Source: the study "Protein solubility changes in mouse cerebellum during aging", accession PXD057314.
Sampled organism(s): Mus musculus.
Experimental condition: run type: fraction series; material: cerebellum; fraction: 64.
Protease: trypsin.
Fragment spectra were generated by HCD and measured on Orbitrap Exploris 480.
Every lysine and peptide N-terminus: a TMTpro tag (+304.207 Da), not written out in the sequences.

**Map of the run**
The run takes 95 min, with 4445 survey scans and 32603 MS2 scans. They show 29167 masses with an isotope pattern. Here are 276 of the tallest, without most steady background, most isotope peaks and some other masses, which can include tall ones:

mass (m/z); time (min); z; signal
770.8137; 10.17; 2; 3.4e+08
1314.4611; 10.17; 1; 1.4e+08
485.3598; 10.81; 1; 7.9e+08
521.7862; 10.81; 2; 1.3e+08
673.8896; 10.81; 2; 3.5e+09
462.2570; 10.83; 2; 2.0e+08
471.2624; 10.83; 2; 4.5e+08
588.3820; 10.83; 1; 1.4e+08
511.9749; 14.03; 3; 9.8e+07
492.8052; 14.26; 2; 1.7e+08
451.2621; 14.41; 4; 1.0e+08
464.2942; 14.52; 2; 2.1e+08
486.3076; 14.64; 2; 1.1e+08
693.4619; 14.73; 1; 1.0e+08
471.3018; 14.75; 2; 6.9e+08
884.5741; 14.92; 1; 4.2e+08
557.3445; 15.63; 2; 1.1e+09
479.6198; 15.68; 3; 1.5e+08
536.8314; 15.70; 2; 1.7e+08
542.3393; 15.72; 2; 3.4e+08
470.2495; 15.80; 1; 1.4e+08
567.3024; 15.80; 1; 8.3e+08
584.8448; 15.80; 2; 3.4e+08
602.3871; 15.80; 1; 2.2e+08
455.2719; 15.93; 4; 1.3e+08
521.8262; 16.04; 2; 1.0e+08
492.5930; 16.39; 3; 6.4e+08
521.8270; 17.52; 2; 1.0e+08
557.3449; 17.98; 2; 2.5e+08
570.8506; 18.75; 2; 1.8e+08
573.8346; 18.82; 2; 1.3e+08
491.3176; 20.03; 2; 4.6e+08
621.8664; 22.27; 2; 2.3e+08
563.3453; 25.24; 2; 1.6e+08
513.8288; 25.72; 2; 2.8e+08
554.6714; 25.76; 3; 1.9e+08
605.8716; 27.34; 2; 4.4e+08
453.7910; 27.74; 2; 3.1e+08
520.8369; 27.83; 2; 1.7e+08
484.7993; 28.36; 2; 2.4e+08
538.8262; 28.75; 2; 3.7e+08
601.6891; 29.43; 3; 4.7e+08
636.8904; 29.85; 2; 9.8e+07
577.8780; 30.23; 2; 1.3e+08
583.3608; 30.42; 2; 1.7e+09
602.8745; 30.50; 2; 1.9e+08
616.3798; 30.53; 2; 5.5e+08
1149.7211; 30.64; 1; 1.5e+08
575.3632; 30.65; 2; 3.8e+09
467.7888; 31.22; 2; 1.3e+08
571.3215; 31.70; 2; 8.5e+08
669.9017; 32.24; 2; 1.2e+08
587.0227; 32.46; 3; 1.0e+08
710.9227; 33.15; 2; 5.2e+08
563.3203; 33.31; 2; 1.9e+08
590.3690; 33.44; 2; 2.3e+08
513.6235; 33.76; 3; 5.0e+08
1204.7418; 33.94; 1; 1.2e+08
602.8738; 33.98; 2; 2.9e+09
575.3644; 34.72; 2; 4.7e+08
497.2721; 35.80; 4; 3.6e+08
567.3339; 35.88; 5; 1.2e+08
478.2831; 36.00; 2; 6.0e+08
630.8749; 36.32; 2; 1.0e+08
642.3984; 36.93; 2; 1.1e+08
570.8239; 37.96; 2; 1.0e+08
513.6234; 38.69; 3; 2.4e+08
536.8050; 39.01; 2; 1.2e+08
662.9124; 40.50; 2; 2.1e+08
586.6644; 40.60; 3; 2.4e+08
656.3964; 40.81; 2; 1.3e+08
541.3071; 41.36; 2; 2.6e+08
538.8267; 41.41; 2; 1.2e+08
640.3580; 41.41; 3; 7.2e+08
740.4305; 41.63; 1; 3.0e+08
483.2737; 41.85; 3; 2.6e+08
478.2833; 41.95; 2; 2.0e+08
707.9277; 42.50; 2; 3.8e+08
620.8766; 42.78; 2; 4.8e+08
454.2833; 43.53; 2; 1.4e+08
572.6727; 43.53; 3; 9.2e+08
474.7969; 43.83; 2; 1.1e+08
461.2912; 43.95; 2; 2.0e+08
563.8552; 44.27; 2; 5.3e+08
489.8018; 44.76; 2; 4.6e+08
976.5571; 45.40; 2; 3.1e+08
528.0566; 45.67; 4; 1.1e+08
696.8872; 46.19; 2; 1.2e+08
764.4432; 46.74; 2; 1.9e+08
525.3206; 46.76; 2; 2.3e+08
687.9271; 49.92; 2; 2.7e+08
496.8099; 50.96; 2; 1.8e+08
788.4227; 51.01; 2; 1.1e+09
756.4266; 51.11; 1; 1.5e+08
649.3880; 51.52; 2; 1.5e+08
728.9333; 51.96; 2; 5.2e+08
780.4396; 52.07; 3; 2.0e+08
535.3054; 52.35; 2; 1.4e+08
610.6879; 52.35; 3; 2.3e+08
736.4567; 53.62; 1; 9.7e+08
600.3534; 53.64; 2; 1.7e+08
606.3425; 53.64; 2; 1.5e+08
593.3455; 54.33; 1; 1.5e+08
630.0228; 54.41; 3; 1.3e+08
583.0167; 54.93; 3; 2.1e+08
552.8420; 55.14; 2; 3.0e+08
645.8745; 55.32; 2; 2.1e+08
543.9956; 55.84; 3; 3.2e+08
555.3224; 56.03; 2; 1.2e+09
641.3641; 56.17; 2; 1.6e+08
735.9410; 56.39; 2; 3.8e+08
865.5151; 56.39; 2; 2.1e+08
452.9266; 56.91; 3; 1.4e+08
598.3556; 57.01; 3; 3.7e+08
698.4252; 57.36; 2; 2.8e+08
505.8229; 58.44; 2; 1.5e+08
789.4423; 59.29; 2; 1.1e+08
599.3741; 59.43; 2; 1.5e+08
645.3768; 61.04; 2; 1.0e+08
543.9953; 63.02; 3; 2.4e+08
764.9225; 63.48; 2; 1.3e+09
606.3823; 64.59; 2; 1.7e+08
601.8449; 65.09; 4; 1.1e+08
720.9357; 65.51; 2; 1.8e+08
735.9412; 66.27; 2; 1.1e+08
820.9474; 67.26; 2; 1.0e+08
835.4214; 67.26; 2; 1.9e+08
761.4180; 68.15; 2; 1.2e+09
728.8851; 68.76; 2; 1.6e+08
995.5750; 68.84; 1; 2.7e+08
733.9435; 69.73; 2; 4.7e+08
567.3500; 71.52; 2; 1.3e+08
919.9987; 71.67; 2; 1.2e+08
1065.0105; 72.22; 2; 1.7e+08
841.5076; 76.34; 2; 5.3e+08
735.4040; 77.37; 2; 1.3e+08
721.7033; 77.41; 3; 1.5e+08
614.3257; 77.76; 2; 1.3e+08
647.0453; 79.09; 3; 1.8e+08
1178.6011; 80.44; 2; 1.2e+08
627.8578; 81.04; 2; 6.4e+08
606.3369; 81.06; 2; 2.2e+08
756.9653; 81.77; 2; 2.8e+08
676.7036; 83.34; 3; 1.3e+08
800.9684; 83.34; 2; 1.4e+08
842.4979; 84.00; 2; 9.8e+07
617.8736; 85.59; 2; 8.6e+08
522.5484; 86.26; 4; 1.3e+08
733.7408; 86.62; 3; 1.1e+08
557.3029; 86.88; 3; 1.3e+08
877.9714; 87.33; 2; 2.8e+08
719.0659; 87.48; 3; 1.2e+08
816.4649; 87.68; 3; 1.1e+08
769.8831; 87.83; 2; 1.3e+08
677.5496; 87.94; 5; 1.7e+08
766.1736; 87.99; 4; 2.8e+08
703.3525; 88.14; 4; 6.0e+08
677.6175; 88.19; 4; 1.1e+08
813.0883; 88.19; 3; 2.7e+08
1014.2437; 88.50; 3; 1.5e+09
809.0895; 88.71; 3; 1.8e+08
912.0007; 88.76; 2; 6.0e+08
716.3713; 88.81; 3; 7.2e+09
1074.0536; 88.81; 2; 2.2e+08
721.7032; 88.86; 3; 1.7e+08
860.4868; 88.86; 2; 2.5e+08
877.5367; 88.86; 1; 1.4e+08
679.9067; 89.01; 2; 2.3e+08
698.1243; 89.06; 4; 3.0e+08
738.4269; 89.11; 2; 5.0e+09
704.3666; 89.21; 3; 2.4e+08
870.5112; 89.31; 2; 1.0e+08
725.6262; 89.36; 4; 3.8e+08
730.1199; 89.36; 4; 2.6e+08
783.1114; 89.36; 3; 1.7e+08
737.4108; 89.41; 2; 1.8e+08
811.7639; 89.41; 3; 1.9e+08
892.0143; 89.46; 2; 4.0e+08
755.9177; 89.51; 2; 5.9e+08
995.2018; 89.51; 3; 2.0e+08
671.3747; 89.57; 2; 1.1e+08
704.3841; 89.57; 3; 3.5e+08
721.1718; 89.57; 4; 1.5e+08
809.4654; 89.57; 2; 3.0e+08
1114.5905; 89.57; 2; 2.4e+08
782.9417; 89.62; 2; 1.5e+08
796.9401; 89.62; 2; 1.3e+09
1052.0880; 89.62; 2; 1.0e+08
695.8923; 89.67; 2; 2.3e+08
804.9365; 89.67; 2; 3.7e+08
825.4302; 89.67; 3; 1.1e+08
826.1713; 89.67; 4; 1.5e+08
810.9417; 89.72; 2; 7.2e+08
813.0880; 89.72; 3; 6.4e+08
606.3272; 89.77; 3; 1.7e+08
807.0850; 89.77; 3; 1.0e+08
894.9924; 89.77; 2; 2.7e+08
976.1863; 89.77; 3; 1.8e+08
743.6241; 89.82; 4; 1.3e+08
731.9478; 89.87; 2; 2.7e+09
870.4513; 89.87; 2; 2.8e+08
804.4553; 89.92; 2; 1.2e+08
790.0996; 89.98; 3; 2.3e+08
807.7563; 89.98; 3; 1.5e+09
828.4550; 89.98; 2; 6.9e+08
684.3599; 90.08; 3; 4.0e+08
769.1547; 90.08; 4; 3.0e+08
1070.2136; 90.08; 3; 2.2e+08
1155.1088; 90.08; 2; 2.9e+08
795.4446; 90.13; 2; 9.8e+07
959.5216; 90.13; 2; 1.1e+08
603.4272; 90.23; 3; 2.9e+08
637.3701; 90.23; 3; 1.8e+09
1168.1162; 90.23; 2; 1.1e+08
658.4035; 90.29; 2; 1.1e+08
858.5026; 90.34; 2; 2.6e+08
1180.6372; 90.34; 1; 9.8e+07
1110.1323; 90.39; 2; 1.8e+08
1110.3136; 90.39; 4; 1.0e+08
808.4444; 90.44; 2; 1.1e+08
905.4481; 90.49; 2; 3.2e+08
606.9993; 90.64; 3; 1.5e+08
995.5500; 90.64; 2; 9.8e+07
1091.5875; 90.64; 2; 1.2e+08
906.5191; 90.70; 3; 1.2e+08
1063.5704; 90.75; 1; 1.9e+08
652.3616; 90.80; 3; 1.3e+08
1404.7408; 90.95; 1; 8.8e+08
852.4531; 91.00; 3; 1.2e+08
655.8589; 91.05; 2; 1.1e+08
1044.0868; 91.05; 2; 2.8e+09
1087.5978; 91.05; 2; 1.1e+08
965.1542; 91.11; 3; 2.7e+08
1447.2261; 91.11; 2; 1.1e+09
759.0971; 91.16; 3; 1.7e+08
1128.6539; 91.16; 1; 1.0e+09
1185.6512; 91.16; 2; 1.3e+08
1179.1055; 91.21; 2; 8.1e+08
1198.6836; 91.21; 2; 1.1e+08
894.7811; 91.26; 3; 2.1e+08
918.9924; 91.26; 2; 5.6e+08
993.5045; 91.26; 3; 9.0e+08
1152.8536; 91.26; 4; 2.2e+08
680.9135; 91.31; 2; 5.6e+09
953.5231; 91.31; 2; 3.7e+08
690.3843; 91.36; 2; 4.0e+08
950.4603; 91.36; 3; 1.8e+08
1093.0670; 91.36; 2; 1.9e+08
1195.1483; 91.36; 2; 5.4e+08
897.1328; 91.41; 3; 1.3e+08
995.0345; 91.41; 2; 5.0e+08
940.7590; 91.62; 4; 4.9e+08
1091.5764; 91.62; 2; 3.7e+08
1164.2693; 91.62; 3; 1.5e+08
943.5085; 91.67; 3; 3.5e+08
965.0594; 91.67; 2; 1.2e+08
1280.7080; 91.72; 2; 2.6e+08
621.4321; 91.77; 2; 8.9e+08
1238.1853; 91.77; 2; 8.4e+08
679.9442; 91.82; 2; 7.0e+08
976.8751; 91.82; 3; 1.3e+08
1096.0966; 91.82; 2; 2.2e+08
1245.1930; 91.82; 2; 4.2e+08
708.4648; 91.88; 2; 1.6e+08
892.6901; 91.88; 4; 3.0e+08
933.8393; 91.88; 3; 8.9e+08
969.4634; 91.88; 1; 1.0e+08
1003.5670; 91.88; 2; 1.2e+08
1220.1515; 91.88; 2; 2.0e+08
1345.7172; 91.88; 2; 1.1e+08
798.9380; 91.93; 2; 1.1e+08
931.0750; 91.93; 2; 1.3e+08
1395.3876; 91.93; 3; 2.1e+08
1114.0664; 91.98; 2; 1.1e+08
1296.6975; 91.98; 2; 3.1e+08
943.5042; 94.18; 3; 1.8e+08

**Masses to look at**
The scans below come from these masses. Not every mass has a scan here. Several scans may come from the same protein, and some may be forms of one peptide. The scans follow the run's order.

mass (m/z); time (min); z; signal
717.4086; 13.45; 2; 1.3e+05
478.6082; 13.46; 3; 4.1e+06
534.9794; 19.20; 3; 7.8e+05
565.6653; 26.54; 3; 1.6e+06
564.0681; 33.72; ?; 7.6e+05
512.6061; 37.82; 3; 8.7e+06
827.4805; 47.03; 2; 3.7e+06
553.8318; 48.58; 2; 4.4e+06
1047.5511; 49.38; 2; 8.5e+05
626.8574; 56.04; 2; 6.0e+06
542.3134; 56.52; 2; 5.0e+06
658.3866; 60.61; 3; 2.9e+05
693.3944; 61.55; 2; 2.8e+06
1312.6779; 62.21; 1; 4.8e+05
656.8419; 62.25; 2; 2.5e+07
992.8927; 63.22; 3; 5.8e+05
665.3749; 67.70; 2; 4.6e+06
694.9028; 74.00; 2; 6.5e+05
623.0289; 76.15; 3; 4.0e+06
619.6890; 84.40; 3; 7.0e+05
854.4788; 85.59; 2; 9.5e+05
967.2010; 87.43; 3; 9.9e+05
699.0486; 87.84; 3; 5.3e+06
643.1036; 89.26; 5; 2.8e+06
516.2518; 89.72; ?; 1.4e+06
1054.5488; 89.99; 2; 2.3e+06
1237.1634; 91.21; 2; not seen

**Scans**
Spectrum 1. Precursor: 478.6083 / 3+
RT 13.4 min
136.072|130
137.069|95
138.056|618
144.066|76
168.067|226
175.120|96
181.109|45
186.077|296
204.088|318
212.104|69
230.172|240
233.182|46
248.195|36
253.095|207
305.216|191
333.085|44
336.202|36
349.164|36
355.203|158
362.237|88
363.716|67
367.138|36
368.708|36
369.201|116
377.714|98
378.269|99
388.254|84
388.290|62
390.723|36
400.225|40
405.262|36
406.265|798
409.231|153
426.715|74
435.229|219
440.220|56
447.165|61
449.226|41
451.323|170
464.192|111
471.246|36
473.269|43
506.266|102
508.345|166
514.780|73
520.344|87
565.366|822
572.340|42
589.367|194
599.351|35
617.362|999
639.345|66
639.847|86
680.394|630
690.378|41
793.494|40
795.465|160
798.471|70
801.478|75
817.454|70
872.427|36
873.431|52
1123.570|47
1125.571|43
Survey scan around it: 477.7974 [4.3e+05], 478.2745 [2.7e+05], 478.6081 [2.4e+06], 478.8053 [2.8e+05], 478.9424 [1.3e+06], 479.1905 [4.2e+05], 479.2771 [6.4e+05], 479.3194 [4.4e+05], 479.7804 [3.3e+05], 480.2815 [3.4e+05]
Plausible peptides:
1. TPNHDGGK: 99%
Protein: Neural cell adhesion molecule 1 (Ncam1, P13595)
Ion assignments: 212.104 = int PN, 253.095 = int HD, 305.216 = intact tag, 349.164 = int PNH, 367.138 = int NHD, 368.708 = b4-H2O++, 369.201 = b4-NH3++, 377.714 = b4++, 378.269 = a1, 400.225 = y5-H2O++, 406.265 = b1, 409.231 = y5++, 426.715 = b5-NH3++, 435.229 = b5++, 451.323 = y1, 464.192 = int PNHD, 506.266 = y7-NH3++, 508.345 = y2, 514.780 = y7++, 565.366 = y3, 589.367 = a3, 599.351 = b3-H2O, 617.362 = b3, 680.394 = y4, 817.454 = y5

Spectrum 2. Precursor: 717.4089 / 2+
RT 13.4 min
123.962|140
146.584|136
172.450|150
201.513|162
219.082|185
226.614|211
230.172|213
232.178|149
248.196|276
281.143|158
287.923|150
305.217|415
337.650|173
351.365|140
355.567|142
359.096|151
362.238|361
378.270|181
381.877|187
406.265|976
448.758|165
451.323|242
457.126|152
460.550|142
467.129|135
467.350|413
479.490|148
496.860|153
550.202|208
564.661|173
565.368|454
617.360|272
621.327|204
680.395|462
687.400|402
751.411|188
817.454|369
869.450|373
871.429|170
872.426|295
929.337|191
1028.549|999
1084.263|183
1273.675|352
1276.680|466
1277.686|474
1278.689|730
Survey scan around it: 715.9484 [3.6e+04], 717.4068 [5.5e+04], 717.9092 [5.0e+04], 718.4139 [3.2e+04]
Same neutral mass as scan 1, in a different charge state and at about the same time. Recurring here: scan 1's b1, b3, y1, y3, y4 and y5.
Plausible peptides:
1. TPNHDGGK: 95%
Protein: Neural cell adhesion molecule 1 (Ncam1, P13595)
Ion assignments: 305.217 = intact tag, 378.270 = a1, 406.265 = b1, 451.323 = y1, 565.368 = y3, 617.360 = b3, 680.395 = y4, 817.454 = y5, 869.450 = b5, 1028.549 = y7

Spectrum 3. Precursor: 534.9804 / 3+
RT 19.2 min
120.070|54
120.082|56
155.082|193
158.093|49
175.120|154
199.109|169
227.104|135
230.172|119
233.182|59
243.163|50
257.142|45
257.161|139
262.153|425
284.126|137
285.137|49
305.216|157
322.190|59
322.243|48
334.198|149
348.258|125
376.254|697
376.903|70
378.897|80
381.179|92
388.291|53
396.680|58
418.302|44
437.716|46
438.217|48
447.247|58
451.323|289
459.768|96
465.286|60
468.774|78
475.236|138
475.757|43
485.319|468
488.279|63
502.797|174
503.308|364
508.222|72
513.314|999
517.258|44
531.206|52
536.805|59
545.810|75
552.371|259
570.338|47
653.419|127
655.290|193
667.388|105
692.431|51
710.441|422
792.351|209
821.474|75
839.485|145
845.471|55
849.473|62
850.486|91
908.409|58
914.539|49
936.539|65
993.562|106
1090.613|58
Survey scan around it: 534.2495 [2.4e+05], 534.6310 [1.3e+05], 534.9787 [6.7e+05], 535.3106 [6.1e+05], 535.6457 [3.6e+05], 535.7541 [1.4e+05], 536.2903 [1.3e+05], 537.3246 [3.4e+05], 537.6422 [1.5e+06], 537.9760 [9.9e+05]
Plausible peptides:
1. AHPGPEGTTK: 99%
Protein: Pecanex-like protein 1 (Pcnx1, Q9QYC1)
Ion assignments: 155.082 = int PG, 199.109 = int PE-CO, 227.104 = int PE, 257.161 = b2++, 284.126 = int GPE, 305.216 = intact tag, 334.198 = b4++, 348.258 = a1, 376.254 = b1, 381.179 = int PGPE, 447.247 = b6++, 451.323 = y1, 459.768 = y6-H2O++, 468.774 = y6++, 475.757 = b7++, 485.319 = a2, 488.279 = y7-H2O++, 513.314 = b2, 536.805 = y8-H2O++, 545.810 = y8++, 552.371 = y2, 653.419 = y3, 667.388 = b4, 692.431 = y4-H2O, 710.441 = y4, 821.474 = y5-H2O, 839.485 = y5, 936.539 = y6, 993.562 = y7, 1090.613 = y8

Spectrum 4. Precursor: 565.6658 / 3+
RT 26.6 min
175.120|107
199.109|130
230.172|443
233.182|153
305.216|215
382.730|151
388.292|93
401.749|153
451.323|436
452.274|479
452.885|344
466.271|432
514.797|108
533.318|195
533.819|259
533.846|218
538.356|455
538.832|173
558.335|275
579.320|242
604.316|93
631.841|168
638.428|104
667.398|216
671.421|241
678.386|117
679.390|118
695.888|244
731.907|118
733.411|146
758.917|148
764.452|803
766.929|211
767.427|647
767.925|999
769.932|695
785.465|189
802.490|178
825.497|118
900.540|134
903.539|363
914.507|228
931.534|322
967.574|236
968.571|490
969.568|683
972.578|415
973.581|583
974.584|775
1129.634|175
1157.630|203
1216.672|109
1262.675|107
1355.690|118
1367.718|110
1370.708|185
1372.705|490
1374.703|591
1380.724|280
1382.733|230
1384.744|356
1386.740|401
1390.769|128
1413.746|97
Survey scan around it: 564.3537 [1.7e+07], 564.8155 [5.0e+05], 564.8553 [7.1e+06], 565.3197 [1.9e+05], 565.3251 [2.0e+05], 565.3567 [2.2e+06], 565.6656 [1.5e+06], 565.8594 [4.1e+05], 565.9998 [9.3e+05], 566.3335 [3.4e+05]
Plausible peptides:
1. RNLNEPESK: 99%
Protein: Serine/threonine-protein kinase MARK2 (Mark2, Q05512)
Ion assignments: 305.216 = intact tag, 382.730 = y4++, 401.749 = b4++, 451.323 = y1, 466.271 = b5++, 514.797 = b6++, 538.356 = y2, 558.335 = b2-NH3, 579.320 = b7++, 667.398 = y3, 671.421 = b3-NH3, 764.452 = y4, 785.465 = b4-NH3, 802.490 = b4, 903.539 = a5, 914.507 = b5-NH3, 931.534 = b5, 1129.634 = a7, 1157.630 = b7

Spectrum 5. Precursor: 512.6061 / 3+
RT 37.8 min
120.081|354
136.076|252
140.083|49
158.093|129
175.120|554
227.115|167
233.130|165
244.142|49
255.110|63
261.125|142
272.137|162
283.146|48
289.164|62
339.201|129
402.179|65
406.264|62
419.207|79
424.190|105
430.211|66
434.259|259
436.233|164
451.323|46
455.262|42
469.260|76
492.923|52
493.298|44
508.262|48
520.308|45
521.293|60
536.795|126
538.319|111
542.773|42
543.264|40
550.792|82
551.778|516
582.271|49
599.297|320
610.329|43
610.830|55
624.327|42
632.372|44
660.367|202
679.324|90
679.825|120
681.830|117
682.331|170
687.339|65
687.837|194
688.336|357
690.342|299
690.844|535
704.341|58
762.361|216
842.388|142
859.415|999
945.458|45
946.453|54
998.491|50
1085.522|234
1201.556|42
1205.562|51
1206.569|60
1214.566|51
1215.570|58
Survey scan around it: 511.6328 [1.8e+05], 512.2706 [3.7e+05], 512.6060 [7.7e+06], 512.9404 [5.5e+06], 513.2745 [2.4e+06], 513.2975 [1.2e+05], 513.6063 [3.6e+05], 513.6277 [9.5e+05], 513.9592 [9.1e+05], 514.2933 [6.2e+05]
Plausible peptides:
1. ESRPYYFNR: 99%
Protein: mRNA (2'-O-methyladenosine-N(6)-)-methyltransferase (Pcif1, P59114)
Ion assignments: 120.081 = Imm-F, 136.076 = Imm-Y, 158.093 = y1-NH3, 175.120 = y1, 233.130 = int PY-CO, 244.142 = int SR, 261.125 = int PY, 272.137 = y2-NH3, 289.164 = y2, 339.201 = b3++, 406.264 = a1, 419.207 = y3-NH3, 424.190 = int PYY, 430.211 = y6++, 434.259 = b1, 436.233 = y3, 469.260 = b5++, 493.298 = a2, 508.262 = y7++, 521.293 = b2, 542.773 = y8-H2O++, 543.264 = y8-NH3++, 550.792 = b6++, 551.778 = y8++, 582.271 = y4-NH3, 599.297 = y4, 624.327 = b7++, 660.367 = b3-NH3, 762.361 = y5, 842.388 = y6-NH3, 859.415 = y6, 998.491 = y7-NH3, 1085.522 = y8-NH3

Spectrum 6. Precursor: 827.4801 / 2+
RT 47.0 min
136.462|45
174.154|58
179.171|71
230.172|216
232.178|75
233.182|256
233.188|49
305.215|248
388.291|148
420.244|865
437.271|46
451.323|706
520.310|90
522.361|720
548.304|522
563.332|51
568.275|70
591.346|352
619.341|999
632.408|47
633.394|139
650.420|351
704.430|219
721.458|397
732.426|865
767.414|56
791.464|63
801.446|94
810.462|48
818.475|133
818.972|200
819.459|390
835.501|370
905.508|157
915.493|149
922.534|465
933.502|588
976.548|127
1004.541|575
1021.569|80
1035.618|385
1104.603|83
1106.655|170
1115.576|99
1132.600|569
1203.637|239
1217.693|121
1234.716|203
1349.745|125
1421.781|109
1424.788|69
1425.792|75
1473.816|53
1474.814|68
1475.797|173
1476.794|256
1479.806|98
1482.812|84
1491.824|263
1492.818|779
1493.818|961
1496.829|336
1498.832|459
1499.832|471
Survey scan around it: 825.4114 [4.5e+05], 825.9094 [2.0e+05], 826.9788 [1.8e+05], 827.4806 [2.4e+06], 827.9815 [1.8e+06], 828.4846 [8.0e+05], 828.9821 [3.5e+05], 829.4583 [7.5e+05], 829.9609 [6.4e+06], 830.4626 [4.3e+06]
Plausible peptides:
1. DQALSNAQAK: 99%
Protein: Angiomotin (Amot, Q8VHG2)
Ion assignments: 305.215 = intact tag, 420.244 = b1, 451.323 = y1, 520.310 = a2, 522.361 = y2, 548.304 = b2, 591.346 = a3, 619.341 = b3, 632.408 = y3-H2O, 633.394 = y3-NH3, 650.420 = y3, 704.430 = y4-NH3, 721.458 = y4, 732.426 = b4, 791.464 = a5, 801.446 = b5-H2O, 818.475 = precursor-H2O++, 818.972 = precursor-NH3++, 819.459 = b5, 835.501 = y5, 905.508 = y6-NH3, 915.493 = b6-H2O, 922.534 = y6, 933.502 = b6, 976.548 = a7, 1004.541 = b7, 1035.618 = y7, 1104.603 = a8, 1106.655 = y8, 1115.576 = b8-NH3, 1132.600 = b8, 1203.637 = b9, 1217.693 = y9-NH3, 1234.716 = y9

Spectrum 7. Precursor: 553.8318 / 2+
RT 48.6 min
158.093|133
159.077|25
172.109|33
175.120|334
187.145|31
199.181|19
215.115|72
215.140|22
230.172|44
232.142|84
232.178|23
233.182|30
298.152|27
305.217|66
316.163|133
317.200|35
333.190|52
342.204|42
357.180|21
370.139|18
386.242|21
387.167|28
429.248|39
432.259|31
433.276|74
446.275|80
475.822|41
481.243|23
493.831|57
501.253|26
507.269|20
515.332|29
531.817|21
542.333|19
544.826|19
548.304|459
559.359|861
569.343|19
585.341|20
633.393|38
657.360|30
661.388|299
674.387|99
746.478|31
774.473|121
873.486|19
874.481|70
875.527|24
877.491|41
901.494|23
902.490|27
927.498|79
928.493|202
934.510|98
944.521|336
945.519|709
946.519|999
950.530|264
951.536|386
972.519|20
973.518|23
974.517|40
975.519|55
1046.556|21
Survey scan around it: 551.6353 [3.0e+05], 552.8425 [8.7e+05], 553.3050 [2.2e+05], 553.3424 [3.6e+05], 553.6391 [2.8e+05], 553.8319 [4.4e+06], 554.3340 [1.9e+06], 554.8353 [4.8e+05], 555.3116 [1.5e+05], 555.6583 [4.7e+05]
Plausible peptides:
1. QDILTGR: 99%
Protein: Tyrosine-protein phosphatase non-receptor type 4 (Ptpn4, Q9WU22)
Ion assignments: 158.093 = y1-NH3, 159.077 = int TG, 175.120 = y1, 187.145 = int LT-CO, 215.115 = y2-NH3, 215.140 = int LT, 232.142 = y2, 305.217 = intact tag, 316.163 = y3-NH3, 333.190 = y3, 342.204 = int DIL, 429.248 = y4-NH3, 433.276 = b1, 446.275 = y4, 542.333 = y5-NH3, 544.826 = precursor-H2O++, 548.304 = b2, 559.359 = y5, 633.393 = a3, 657.360 = y6-NH3, 661.388 = b3, 674.387 = y6, 746.478 = a4, 774.473 = b4, 875.527 = b5

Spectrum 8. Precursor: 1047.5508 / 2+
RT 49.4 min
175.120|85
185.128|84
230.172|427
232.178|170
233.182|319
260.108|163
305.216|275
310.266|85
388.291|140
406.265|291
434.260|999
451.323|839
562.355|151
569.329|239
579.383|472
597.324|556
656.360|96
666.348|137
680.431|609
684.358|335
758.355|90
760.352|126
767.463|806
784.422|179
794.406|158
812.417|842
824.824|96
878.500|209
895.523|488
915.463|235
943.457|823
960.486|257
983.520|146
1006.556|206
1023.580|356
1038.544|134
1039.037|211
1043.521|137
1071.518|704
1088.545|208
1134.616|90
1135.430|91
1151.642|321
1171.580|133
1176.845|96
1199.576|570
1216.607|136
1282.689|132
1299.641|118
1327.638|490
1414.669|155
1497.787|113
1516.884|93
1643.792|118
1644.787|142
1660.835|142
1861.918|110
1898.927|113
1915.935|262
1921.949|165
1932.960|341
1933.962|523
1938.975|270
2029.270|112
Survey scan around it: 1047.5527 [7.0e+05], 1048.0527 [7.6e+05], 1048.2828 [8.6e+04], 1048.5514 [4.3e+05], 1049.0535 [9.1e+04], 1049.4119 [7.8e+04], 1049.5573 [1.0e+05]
Plausible peptides:
1. EYSQMQQQSTQK: 99%
Protein: PHD finger protein 10 (Phf10, Q9D8M7)
Ion assignments: 260.108 = int QM, 305.216 = intact tag, 406.265 = a1, 434.260 = b1, 451.323 = y1, 562.355 = y2-NH3, 569.329 = a2, 579.383 = y2, 597.324 = b2, 656.360 = a3, 666.348 = b3-H2O, 680.431 = y3, 684.358 = b3, 767.463 = y4, 784.422 = a4, 794.406 = b4-H2O, 812.417 = b4, 878.500 = y5-NH3, 895.523 = y5, 915.463 = a5, 943.457 = b5, 1006.556 = y6-NH3, 1023.580 = y6, 1038.544 = precursor-H2O++, 1039.037 = precursor-NH3++, 1043.521 = a6, 1071.518 = b6, 1134.616 = y7-NH3, 1151.642 = y7, 1171.580 = a7, 1199.576 = b7, 1282.689 = y8, 1299.641 = a8, 1327.638 = b8, 1414.669 = b9, 1497.787 = y10, 1660.835 = y11

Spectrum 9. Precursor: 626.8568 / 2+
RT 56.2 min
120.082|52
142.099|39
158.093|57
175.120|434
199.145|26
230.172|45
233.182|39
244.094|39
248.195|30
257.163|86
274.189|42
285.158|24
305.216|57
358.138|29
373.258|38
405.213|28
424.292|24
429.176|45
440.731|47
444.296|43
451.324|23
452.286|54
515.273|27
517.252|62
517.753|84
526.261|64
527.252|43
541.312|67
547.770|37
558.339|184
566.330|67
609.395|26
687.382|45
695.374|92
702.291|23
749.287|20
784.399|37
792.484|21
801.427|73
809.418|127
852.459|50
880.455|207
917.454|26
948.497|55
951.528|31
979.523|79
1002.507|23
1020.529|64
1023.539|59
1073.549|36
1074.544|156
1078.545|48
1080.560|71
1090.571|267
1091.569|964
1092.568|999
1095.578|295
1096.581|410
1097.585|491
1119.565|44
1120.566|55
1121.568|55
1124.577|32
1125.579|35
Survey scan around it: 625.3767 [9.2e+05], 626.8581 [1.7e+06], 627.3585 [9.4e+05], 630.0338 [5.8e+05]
Plausible peptides:
1. FNENAVVR: 99%
Protein: Galectin-9 (Lgals9, O08573)
Ion assignments: 120.082 = Imm-F, 158.093 = y1-NH3, 175.120 = y1, 257.163 = y2-NH3, 274.189 = y2, 285.158 = int NAV, 305.216 = intact tag, 358.138 = int NEN, 373.258 = y3, 424.292 = a1, 429.176 = int NENA, 444.296 = y4, 452.286 = b1, 541.312 = y5-NH3, 558.339 = y5, 566.330 = b2, 687.382 = y6, 695.374 = b3, 784.399 = y7-NH3, 801.427 = y7, 809.418 = b4, 852.459 = a5, 880.455 = b5, 951.528 = a6, 979.523 = b6

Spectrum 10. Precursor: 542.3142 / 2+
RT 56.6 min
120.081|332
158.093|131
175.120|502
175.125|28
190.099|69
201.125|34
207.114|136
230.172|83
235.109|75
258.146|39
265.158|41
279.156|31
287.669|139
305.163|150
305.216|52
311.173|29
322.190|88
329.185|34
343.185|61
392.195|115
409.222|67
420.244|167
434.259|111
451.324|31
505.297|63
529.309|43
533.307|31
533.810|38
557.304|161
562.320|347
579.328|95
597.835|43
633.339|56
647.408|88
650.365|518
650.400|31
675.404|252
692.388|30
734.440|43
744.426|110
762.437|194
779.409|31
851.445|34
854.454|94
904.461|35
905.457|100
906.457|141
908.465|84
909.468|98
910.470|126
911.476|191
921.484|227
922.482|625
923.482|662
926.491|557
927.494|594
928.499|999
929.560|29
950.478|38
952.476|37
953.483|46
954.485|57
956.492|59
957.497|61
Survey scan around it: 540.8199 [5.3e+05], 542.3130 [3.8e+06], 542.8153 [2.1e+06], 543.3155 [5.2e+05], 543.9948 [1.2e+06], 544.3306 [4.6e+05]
Plausible peptides:
1. EAGLSFR: 99%
Protein: MAGUK p55 subfamily member 7 (Mpp7, Q8BVD5)
Ion assignments: 120.081 = Imm-F, 158.093 = y1-NH3, 175.120 = y1, 258.146 = int GLS, 305.163 = y2-NH3, 305.216 = intact tag, 322.190 = y2, 329.185 = int AGLS, 392.195 = y3-NH3, 409.222 = y3, 434.259 = b1, 505.297 = b2, 533.307 = precursor-H2O++, 533.810 = precursor-H2O++ isotope, 562.320 = b3, 579.328 = y5, 633.339 = y6-NH3, 647.408 = a4, 650.365 = y6, 675.404 = b4, 734.440 = a5, 744.426 = b5-H2O, 762.437 = b5

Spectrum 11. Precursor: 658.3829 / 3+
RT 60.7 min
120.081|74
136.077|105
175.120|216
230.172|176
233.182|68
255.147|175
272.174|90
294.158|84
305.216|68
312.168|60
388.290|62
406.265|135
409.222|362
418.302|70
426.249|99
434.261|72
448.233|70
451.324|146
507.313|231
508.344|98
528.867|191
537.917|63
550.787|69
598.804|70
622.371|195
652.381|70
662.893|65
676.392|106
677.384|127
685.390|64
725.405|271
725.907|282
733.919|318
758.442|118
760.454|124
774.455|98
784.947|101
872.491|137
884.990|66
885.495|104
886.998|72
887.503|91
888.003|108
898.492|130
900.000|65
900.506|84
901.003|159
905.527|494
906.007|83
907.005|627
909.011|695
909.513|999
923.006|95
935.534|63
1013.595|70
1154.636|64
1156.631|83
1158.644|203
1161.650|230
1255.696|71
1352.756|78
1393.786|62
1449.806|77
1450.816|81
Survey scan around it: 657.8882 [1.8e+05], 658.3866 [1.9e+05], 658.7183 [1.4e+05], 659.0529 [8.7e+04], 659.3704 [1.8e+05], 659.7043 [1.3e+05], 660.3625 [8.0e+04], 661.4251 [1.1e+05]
Plausible peptides:
1. TTPPGPGRPSVPVPGPR: 99%
Protein: Capping protein, Arp2/3 and myosin-I linker protein 3 (Carmil3, Q3UFQ8)
Ion assignments: 175.120 = y1, 255.147 = y2-NH3, 272.174 = y2, 305.216 = intact tag, 312.168 = y3-NH3, 406.265 = b1, 409.222 = y4-NH3, 426.249 = y4, 507.313 = b2, 622.371 = y6, 652.381 = precursor-H2O+++, 676.392 = b11++, 685.390 = y14++, 725.405 = y15-NH3++, 725.907 = y15-NH3++ isotope, 733.919 = y15++, 758.442 = b5, 774.455 = b13++, 905.527 = y9, 1255.696 = y13-NH3, 1352.756 = y14-NH3, 1449.806 = y15-NH3, 1450.816 = y15-NH3 isotope

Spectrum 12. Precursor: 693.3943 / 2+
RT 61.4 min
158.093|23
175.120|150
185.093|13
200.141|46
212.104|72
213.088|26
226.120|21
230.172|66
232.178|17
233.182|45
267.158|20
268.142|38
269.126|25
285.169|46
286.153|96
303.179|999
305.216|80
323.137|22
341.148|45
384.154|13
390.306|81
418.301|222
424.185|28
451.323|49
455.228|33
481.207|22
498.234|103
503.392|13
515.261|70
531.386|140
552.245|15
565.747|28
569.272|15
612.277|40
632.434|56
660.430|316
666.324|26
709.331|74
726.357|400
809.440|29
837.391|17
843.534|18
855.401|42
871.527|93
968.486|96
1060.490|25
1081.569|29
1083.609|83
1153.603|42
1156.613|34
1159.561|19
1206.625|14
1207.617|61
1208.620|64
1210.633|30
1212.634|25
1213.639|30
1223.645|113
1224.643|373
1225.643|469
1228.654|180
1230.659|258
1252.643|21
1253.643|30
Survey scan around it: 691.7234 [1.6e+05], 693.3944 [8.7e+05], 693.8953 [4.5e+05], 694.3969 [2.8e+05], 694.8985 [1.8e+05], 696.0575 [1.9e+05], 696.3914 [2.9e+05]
Plausible peptides:
1. LLEPNPDQR: 99%
Protein: Serine/threonine-protein kinase 32A (Stk32a, Q8BGW6)
Ion assignments: 158.093 = y1-NH3, 175.120 = y1, 185.093 = int PD-CO, 212.104 = int PN, 213.088 = int PD, 285.169 = y2-H2O, 286.153 = y2-NH3, 303.179 = y2, 305.216 = intact tag, 323.137 = int EPN-H2O, 341.148 = int EPN, 390.306 = a1, 418.301 = b1, 424.185 = int PNPD, 498.234 = y4-NH3, 503.392 = a2, 515.261 = y4, 531.386 = b2, 552.245 = int PNPDQ, 612.277 = y5-NH3, 632.434 = a3, 660.430 = b3, 709.331 = y6-NH3, 726.357 = y6, 837.391 = y7-H2O, 843.534 = a5, 855.401 = y7, 871.527 = b5, 968.486 = y8, 1083.609 = b7

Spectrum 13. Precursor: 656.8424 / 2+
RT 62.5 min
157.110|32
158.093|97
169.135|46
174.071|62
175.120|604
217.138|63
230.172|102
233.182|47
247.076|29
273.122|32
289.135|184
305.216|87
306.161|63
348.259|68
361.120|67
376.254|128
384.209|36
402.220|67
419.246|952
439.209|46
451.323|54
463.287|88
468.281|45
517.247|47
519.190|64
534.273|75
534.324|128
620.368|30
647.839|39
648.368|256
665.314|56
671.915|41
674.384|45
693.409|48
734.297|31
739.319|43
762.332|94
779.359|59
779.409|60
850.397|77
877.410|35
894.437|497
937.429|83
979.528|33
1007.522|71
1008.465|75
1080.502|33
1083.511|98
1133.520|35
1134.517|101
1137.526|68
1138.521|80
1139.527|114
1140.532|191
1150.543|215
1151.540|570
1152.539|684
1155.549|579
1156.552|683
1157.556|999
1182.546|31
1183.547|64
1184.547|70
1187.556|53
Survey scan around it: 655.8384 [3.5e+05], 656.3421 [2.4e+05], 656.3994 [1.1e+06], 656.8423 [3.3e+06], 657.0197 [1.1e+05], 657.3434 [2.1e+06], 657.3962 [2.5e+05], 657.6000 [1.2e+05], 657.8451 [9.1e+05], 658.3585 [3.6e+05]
Plausible peptides:
1. ASANMDLMR: 99%
Protein: Cytosol aminopeptidase (Lap3, Q9CPY7)
Ion assignments: 157.110 = y1-H2O, 158.093 = y1-NH3, 175.120 = y1, 273.122 = int SAN, 289.135 = y2-NH3, 305.216 = intact tag, 306.161 = y2, 348.259 = a1, 361.120 = int NMD, 376.254 = b1, 402.220 = y3-NH3, 419.246 = y3, 463.287 = b2, 517.247 = y4-NH3, 534.273 = y4, 534.324 = b3, 620.368 = a4, 647.839 = precursor-H2O++, 648.368 = b4, 665.314 = y5, 762.332 = y6-NH3, 779.359 = y6, 779.409 = b5, 850.397 = y7, 877.410 = b6-NH3, 894.437 = b6, 937.429 = y8, 979.528 = a7, 1007.522 = b7

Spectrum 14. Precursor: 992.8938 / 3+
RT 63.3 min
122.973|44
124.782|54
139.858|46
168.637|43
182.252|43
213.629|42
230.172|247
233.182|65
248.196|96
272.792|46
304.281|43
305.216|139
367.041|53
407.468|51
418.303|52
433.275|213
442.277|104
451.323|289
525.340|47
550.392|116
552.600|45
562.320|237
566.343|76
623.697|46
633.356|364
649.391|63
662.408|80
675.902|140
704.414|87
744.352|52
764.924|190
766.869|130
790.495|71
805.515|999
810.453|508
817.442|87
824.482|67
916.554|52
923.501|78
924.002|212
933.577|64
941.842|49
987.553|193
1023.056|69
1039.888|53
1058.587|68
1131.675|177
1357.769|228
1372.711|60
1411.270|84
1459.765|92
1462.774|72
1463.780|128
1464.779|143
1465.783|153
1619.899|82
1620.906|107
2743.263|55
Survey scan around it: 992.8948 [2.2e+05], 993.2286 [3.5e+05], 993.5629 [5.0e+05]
Plausible peptides:
1. QEAPSTKGPDPEPTQPGTVK: 99%
Protein: Neural cell adhesion molecule 1 (Ncam1, P13595)
Ion assignments: 305.216 = intact tag, 433.275 = b1, 451.323 = y1, 550.392 = y2, 562.320 = b2, 566.343 = y8++, 633.356 = b3, 675.902 = b7++, 704.414 = b8++, 805.515 = y5, 810.453 = b10++, 817.442 = b5, 916.554 = y6-NH3, 923.501 = b12++, 933.577 = y6, 1131.675 = y8, 1357.769 = y10, 1619.899 = b10, 1620.906 = b10 isotope

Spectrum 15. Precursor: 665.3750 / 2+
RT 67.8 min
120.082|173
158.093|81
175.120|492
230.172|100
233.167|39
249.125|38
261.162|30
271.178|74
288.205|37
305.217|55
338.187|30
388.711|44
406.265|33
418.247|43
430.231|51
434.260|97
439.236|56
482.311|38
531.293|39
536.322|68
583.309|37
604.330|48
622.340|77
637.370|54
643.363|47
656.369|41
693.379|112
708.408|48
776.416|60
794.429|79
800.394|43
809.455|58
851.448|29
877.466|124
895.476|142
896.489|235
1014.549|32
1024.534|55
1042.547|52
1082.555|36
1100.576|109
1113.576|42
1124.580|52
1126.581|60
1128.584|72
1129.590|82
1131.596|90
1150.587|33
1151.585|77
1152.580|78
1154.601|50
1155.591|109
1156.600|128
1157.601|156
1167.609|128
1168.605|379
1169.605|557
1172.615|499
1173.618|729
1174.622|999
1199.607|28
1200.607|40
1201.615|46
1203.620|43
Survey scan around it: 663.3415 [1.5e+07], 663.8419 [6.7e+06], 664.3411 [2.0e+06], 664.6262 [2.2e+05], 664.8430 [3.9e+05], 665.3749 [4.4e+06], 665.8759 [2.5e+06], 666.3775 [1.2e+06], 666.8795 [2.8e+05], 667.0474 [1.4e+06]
Plausible peptides:
1. ESTATTFLR: 99%
Protein: Protein YIPF4 (Yipf4, Q8C407)
Ion assignments: 120.082 = Imm-F, 158.093 = y1-NH3, 175.120 = y1, 271.178 = y2-NH3, 288.205 = y2, 305.217 = intact tag, 406.265 = a1, 418.247 = y3-NH3, 434.260 = b1, 536.322 = y4, 604.330 = b3-H2O, 622.340 = b3, 637.370 = y5, 656.369 = precursor-H2O++, 693.379 = b4, 708.408 = y6, 776.416 = b5-H2O, 794.429 = b5, 809.455 = y7, 877.466 = b6-H2O, 895.476 = b6, 896.489 = y8, 1014.549 = a7, 1024.534 = b7-H2O, 1042.547 = b7

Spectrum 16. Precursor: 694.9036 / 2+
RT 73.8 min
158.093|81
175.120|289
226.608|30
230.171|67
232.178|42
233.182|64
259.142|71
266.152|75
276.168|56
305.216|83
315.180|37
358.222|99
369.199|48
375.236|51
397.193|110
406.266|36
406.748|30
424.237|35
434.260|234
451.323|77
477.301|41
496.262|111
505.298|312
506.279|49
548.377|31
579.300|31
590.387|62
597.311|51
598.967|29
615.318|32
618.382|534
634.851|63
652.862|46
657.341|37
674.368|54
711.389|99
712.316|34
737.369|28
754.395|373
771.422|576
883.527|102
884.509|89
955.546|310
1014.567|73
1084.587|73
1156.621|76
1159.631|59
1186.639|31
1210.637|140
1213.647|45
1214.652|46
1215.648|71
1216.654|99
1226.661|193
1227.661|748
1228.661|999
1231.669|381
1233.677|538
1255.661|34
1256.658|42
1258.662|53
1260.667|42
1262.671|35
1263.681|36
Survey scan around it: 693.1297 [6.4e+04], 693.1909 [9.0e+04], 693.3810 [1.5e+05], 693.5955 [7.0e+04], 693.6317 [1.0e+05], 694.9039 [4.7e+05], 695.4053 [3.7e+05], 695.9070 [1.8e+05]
Plausible peptides:
1. EALPPAMVTR: 99%
Protein: MTOR-associated protein MEAK7 (Meak7, Q8K0P3)
Ion assignments: 158.093 = y1-NH3, 175.120 = y1, 259.142 = y2-NH3, 266.152 = int PPA, 276.168 = y2, 305.216 = intact tag, 375.236 = y3, 397.193 = int PPAM, 406.266 = a1, 434.260 = b1, 477.301 = a2, 496.262 = int PPAMV, 505.298 = b2, 506.279 = y4, 590.387 = a3, 597.311 = int PPAMVT, 618.382 = b3, 657.341 = y6-NH3, 674.368 = y6, 754.395 = y7-NH3, 771.422 = y7, 883.527 = b6, 884.509 = y8, 955.546 = y9, 1014.567 = b7

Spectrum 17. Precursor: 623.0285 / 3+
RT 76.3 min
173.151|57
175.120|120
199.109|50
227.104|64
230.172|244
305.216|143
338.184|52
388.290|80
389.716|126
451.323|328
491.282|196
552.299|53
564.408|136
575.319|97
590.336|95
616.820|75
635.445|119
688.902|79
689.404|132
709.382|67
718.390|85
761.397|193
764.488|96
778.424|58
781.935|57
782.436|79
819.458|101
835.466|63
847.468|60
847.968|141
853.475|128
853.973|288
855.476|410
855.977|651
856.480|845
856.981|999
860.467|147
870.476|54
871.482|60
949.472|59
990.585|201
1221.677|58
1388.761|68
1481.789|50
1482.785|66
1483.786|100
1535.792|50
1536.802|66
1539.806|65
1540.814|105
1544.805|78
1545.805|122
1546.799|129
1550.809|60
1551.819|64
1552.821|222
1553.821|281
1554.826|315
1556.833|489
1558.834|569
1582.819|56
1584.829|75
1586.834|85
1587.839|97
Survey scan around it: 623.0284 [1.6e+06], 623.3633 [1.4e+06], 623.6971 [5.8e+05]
Plausible peptides:
1. GEMRVPEEALK: 99%
Protein: Centrosomal protein of 170 kDa (Cep170, Q6A065)
Ion assignments: 305.216 = intact tag, 389.716 = b4++, 451.323 = y1, 491.282 = b2, 552.299 = b7++, 564.408 = y2, 616.820 = b8++, 635.445 = y3, 688.902 = y9++, 689.404 = y9++ isotope, 761.397 = b4-NH3, 764.488 = y4, 778.424 = b4, 860.467 = b5-NH3, 990.585 = y6

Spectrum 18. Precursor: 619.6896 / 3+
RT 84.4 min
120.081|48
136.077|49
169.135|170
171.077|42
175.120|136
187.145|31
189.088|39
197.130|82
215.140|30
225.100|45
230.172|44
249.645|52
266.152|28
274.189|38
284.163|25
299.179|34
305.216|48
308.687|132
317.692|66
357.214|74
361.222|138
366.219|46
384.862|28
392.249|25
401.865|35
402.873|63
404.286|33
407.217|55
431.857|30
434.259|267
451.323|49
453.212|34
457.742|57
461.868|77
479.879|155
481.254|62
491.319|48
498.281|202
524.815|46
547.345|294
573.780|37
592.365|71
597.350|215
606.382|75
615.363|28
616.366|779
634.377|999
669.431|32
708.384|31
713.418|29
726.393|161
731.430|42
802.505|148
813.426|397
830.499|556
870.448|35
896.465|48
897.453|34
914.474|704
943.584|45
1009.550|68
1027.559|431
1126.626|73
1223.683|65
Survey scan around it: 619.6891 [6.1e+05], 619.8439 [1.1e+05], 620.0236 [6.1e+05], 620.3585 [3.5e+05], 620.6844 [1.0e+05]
Plausible peptides:
1. ELSPVLTSEVHSVR: 99%
Protein: Integrator complex subunit 13 (IntS13, Q8QZV7)
Ion assignments: 169.135 = int PV-CO, 171.077 = int TS-H2O, 175.120 = y1, 187.145 = int LT-CO, 189.088 = int TS, 197.130 = int PV, 215.140 = int LT, 225.100 = int HS, 249.645 = y4++, 266.152 = int SPV-H2O, 274.189 = y2, 284.163 = int SPV, 299.179 = y5++, 305.216 = intact tag, 361.222 = y3, 407.217 = y7++, 434.259 = b1, 453.212 = int SEVH, 457.742 = y8++, 481.254 = y4-NH3, 498.281 = y4, 547.345 = b2, 597.350 = y5, 606.382 = a3, 616.366 = b3-H2O, 634.377 = b3, 708.384 = y6-H2O, 713.418 = b4-H2O, 726.393 = y6, 731.430 = b4, 802.505 = a5, 813.426 = y7, 830.499 = b5, 896.465 = y8-H2O, 897.453 = y8-NH3, 914.474 = y8, 943.584 = b6, 1009.550 = y9-H2O, 1027.559 = y9, 1126.626 = y10, 1223.683 = y11

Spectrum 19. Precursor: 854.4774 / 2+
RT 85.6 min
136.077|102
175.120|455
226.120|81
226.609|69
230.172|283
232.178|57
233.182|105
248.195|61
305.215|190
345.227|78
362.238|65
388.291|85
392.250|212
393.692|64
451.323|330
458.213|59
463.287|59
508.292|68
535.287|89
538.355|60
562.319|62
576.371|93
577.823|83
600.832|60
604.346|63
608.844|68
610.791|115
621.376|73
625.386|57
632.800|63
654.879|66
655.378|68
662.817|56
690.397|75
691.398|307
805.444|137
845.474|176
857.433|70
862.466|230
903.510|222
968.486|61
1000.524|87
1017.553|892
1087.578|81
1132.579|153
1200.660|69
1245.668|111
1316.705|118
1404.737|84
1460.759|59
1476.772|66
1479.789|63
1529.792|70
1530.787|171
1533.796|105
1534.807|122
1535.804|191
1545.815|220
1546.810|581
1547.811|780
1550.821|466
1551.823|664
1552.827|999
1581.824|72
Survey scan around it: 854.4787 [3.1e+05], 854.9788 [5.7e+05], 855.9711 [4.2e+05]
Plausible peptides:
1. SALDNGPQIAYVR: 99%
Protein: E3 ubiquitin-protein ligase Itchy (Itch, Q8C863)
Ion assignments: 136.077 = Imm-Y, 175.120 = y1, 305.215 = intact tag, 392.250 = b1, 463.287 = b2, 508.292 = y4, 576.371 = b3, 604.346 = y5-NH3, 621.376 = y5, 691.398 = b4, 805.444 = b5, 845.474 = precursor-H2O++, 862.466 = b6, 903.510 = y8, 1000.524 = y9-NH3, 1017.553 = y9, 1087.578 = b8, 1132.579 = y10, 1200.660 = b9, 1245.668 = y11, 1316.705 = y12

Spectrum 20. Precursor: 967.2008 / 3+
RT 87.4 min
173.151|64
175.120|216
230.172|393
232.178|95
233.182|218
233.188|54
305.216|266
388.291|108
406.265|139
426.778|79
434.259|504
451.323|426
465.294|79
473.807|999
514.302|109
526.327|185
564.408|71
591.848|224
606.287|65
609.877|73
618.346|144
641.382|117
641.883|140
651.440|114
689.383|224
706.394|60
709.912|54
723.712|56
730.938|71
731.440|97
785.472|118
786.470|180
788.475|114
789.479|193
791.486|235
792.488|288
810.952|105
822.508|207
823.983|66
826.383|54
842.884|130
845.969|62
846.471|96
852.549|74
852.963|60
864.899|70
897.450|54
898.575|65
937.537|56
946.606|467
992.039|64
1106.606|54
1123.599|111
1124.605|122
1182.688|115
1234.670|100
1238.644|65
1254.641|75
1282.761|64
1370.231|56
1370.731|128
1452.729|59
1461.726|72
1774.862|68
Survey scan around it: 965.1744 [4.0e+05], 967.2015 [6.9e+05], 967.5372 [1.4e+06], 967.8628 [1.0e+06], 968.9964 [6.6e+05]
Plausible peptides:
1. EPSAPKLEGQMGEDGNSIK: 99%
Protein: Neural cell adhesion molecule 1 (Ncam1, P13595)
Ion assignments: 305.216 = intact tag, 406.265 = a1, 434.259 = b1, 451.323 = y1, 564.408 = y2, 609.877 = b6++, 618.346 = b3, 651.440 = y3, 689.383 = b4, 730.938 = b8++, 731.440 = b8++ isotope, 822.508 = y5, 898.575 = int PSAPKL, 937.537 = y6, 1123.599 = y8, 1124.605 = y8 isotope, 1254.641 = y9

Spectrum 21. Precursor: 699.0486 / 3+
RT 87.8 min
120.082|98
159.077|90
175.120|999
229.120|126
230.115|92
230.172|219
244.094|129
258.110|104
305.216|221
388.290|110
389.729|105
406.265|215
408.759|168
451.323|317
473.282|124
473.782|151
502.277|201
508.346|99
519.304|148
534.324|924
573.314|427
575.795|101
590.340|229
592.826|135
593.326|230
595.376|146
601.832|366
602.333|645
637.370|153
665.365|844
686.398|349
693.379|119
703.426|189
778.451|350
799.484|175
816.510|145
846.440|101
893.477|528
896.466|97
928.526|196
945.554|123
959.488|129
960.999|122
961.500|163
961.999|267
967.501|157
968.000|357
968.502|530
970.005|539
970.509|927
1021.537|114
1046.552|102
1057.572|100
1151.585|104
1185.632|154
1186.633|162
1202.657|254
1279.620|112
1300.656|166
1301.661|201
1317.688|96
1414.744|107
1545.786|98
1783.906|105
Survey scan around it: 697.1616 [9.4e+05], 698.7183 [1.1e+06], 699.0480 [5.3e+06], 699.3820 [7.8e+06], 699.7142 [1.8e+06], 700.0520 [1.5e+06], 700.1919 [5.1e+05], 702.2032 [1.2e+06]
Plausible peptides:
1. TQMLDQEELLASTRR: 99%
Protein: Kinesin-1 heavy chain (Kif5b, Q61768)
Ion assignments: 159.077 = int AS, 175.120 = y1, 229.120 = int LD, 230.115 = int QE-CO, 244.094 = int DQ, 258.110 = int QE, 305.216 = intact tag, 406.265 = b1, 408.759 = y7++, 473.282 = y8++, 502.277 = y4-NH3, 519.304 = y4, 534.324 = b2, 573.314 = y5-NH3, 590.340 = y5, 592.826 = y10-H2O++, 601.832 = y10++, 637.370 = a3, 665.365 = b3, 686.398 = y6-NH3, 703.426 = y6, 778.451 = b4, 799.484 = y7-NH3, 816.510 = y7, 893.477 = b5, 928.526 = y8-NH3, 945.554 = y8, 1021.537 = b6, 1057.572 = y9-NH3, 1185.632 = y10-NH3, 1186.633 = y10-NH3 isotope, 1202.657 = y10, 1279.620 = b8, 1300.656 = y11-NH3, 1301.661 = y11-NH3 isotope, 1317.688 = y11

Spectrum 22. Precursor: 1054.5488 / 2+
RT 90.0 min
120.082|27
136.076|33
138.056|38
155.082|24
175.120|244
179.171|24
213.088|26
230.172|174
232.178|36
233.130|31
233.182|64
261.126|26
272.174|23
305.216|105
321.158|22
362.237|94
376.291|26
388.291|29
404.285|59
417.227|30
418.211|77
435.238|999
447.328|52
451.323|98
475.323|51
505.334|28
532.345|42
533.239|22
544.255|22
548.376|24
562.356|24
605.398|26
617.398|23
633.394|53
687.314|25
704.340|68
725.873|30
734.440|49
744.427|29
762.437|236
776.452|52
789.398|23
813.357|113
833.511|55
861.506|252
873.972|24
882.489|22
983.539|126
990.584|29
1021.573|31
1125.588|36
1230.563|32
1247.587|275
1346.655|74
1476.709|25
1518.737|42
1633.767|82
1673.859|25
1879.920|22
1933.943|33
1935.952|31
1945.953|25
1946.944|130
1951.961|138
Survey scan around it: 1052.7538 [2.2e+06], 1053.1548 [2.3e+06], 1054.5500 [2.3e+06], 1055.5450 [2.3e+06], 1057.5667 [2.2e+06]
Plausible peptides:
1. GLGTEVPGNFQGPDPYR: 99%
Protein: Transmembrane protein 205 (Tmem205, Q91XE8)
Ion assignments: 120.082 = Imm-F, 136.076 = Imm-Y, 155.082 = int PG, 175.120 = y1, 213.088 = int PD, 233.130 = int PY-CO, 261.126 = int PY, 305.216 = intact tag, 321.158 = y2-NH3, 362.237 = b1, 417.227 = y3-H2O, 418.211 = y3-NH3, 435.238 = y3, 447.328 = a2, 475.323 = b2, 532.345 = b3, 533.239 = y4-NH3, 544.255 = int PGNFQ, 605.398 = a4, 633.394 = b4, 687.314 = y6-NH3, 704.340 = y6, 734.440 = a5, 744.427 = b5-H2O, 762.437 = b5, 833.511 = a6, 861.506 = b6, 1230.563 = y11-NH3, 1247.587 = y11, 1346.655 = y12, 1633.767 = y15, 1673.859 = b14

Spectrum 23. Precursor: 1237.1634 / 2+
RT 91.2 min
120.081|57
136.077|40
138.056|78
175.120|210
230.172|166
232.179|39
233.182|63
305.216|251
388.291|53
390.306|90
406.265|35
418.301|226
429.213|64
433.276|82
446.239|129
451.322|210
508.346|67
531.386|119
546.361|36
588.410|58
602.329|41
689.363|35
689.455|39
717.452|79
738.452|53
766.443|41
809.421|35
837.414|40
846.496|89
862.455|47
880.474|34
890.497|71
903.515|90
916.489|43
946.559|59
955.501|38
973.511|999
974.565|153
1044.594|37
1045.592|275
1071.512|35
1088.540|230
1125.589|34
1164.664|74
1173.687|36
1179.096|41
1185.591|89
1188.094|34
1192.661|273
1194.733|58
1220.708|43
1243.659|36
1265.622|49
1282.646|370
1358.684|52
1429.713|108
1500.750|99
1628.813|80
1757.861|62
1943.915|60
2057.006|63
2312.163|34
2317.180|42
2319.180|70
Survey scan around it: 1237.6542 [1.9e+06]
Plausible peptides:
1. LLGEEGAAFPPNGAGVSGVPSSR: 99%
Protein: Solute carrier family 12 member 9 (Slc12a9, Q99MR3)
Ion assignments: 120.081 = Imm-F, 175.120 = y1, 305.216 = intact tag, 390.306 = a1, 418.301 = b1, 429.213 = y4-NH3, 446.239 = y4, 531.386 = b2, 588.410 = b3, 602.329 = y6, 689.363 = y7, 689.455 = a4, 717.452 = b4, 846.496 = b5, 903.515 = b6, 916.489 = y10, 955.501 = y11-H2O, 973.511 = y11, 1045.592 = b8, 1164.664 = a9, 1192.661 = b9

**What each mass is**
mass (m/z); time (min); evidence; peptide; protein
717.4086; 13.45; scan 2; TPNHDGGK; Ncam1
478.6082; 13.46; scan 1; TPNHDGGK; Ncam1
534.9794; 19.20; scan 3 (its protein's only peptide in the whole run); AHPGPEGTTK; Pcnx1 (rests on one peptide)
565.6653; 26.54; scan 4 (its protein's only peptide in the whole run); RNLNEPESK; Mark2 (rests on one peptide)
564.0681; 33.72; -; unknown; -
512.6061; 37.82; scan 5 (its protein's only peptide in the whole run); ESRPYYFNR; Pcif1 (rests on one peptide)
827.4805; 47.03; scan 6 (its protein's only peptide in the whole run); DQALSNAQAK; Amot (rests on one peptide)
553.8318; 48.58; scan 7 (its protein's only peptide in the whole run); QDILTGR; Ptpn4 (rests on one peptide)
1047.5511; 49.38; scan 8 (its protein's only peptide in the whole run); EYSQMQQQSTQK; Phf10 (rests on one peptide)
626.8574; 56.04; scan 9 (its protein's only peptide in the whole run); FNENAVVR; Lgals9 (rests on one peptide)
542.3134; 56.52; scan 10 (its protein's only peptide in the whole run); EAGLSFR; Mpp7 (rests on one peptide)
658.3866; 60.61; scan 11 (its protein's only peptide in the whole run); TTPPGPGRPSVPVPGPR; Carmil3 (rests on one peptide)
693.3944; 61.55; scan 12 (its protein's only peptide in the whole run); LLEPNPDQR; Stk32a (rests on one peptide)
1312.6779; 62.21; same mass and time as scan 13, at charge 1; ASANMDLMR; Lap3
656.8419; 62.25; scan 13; ASANMDLMR; Lap3
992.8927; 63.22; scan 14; QEAPSTKGPDPEPTQPGTVK; Ncam1
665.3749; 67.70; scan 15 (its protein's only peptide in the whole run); ESTATTFLR; Yipf4 (rests on one peptide)
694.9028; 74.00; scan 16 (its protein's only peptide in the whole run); EALPPAMVTR; Meak7 (rests on one peptide)
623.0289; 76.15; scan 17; GEMRVPEEALK; Cep170
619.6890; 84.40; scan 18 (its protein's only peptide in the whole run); ELSPVLTSEVHSVR; IntS13 (rests on one peptide)
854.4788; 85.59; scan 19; SALDNGPQIAYVR; Itch
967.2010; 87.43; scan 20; EPSAPKLEGQMGEDGNSIK; Ncam1
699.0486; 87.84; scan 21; TQMLDQEELLASTRR; Kif5b
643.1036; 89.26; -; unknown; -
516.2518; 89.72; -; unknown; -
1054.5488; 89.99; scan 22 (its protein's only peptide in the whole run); GLGTEVPGNFQGPDPYR; Tmem205 (rests on one peptide)
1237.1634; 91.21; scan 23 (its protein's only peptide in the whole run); LLGEEGAAFPPNGAGVSGVPSSR; Slc12a9 (rests on one peptide)

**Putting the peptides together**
- Scans 1, 2, 14 and 20: 3 peptides of Neural cell adhesion molecule 1 (Ncam1, P13595). These scans cover residues 601-619, 788-795 and 975-994 of its 1115 residues.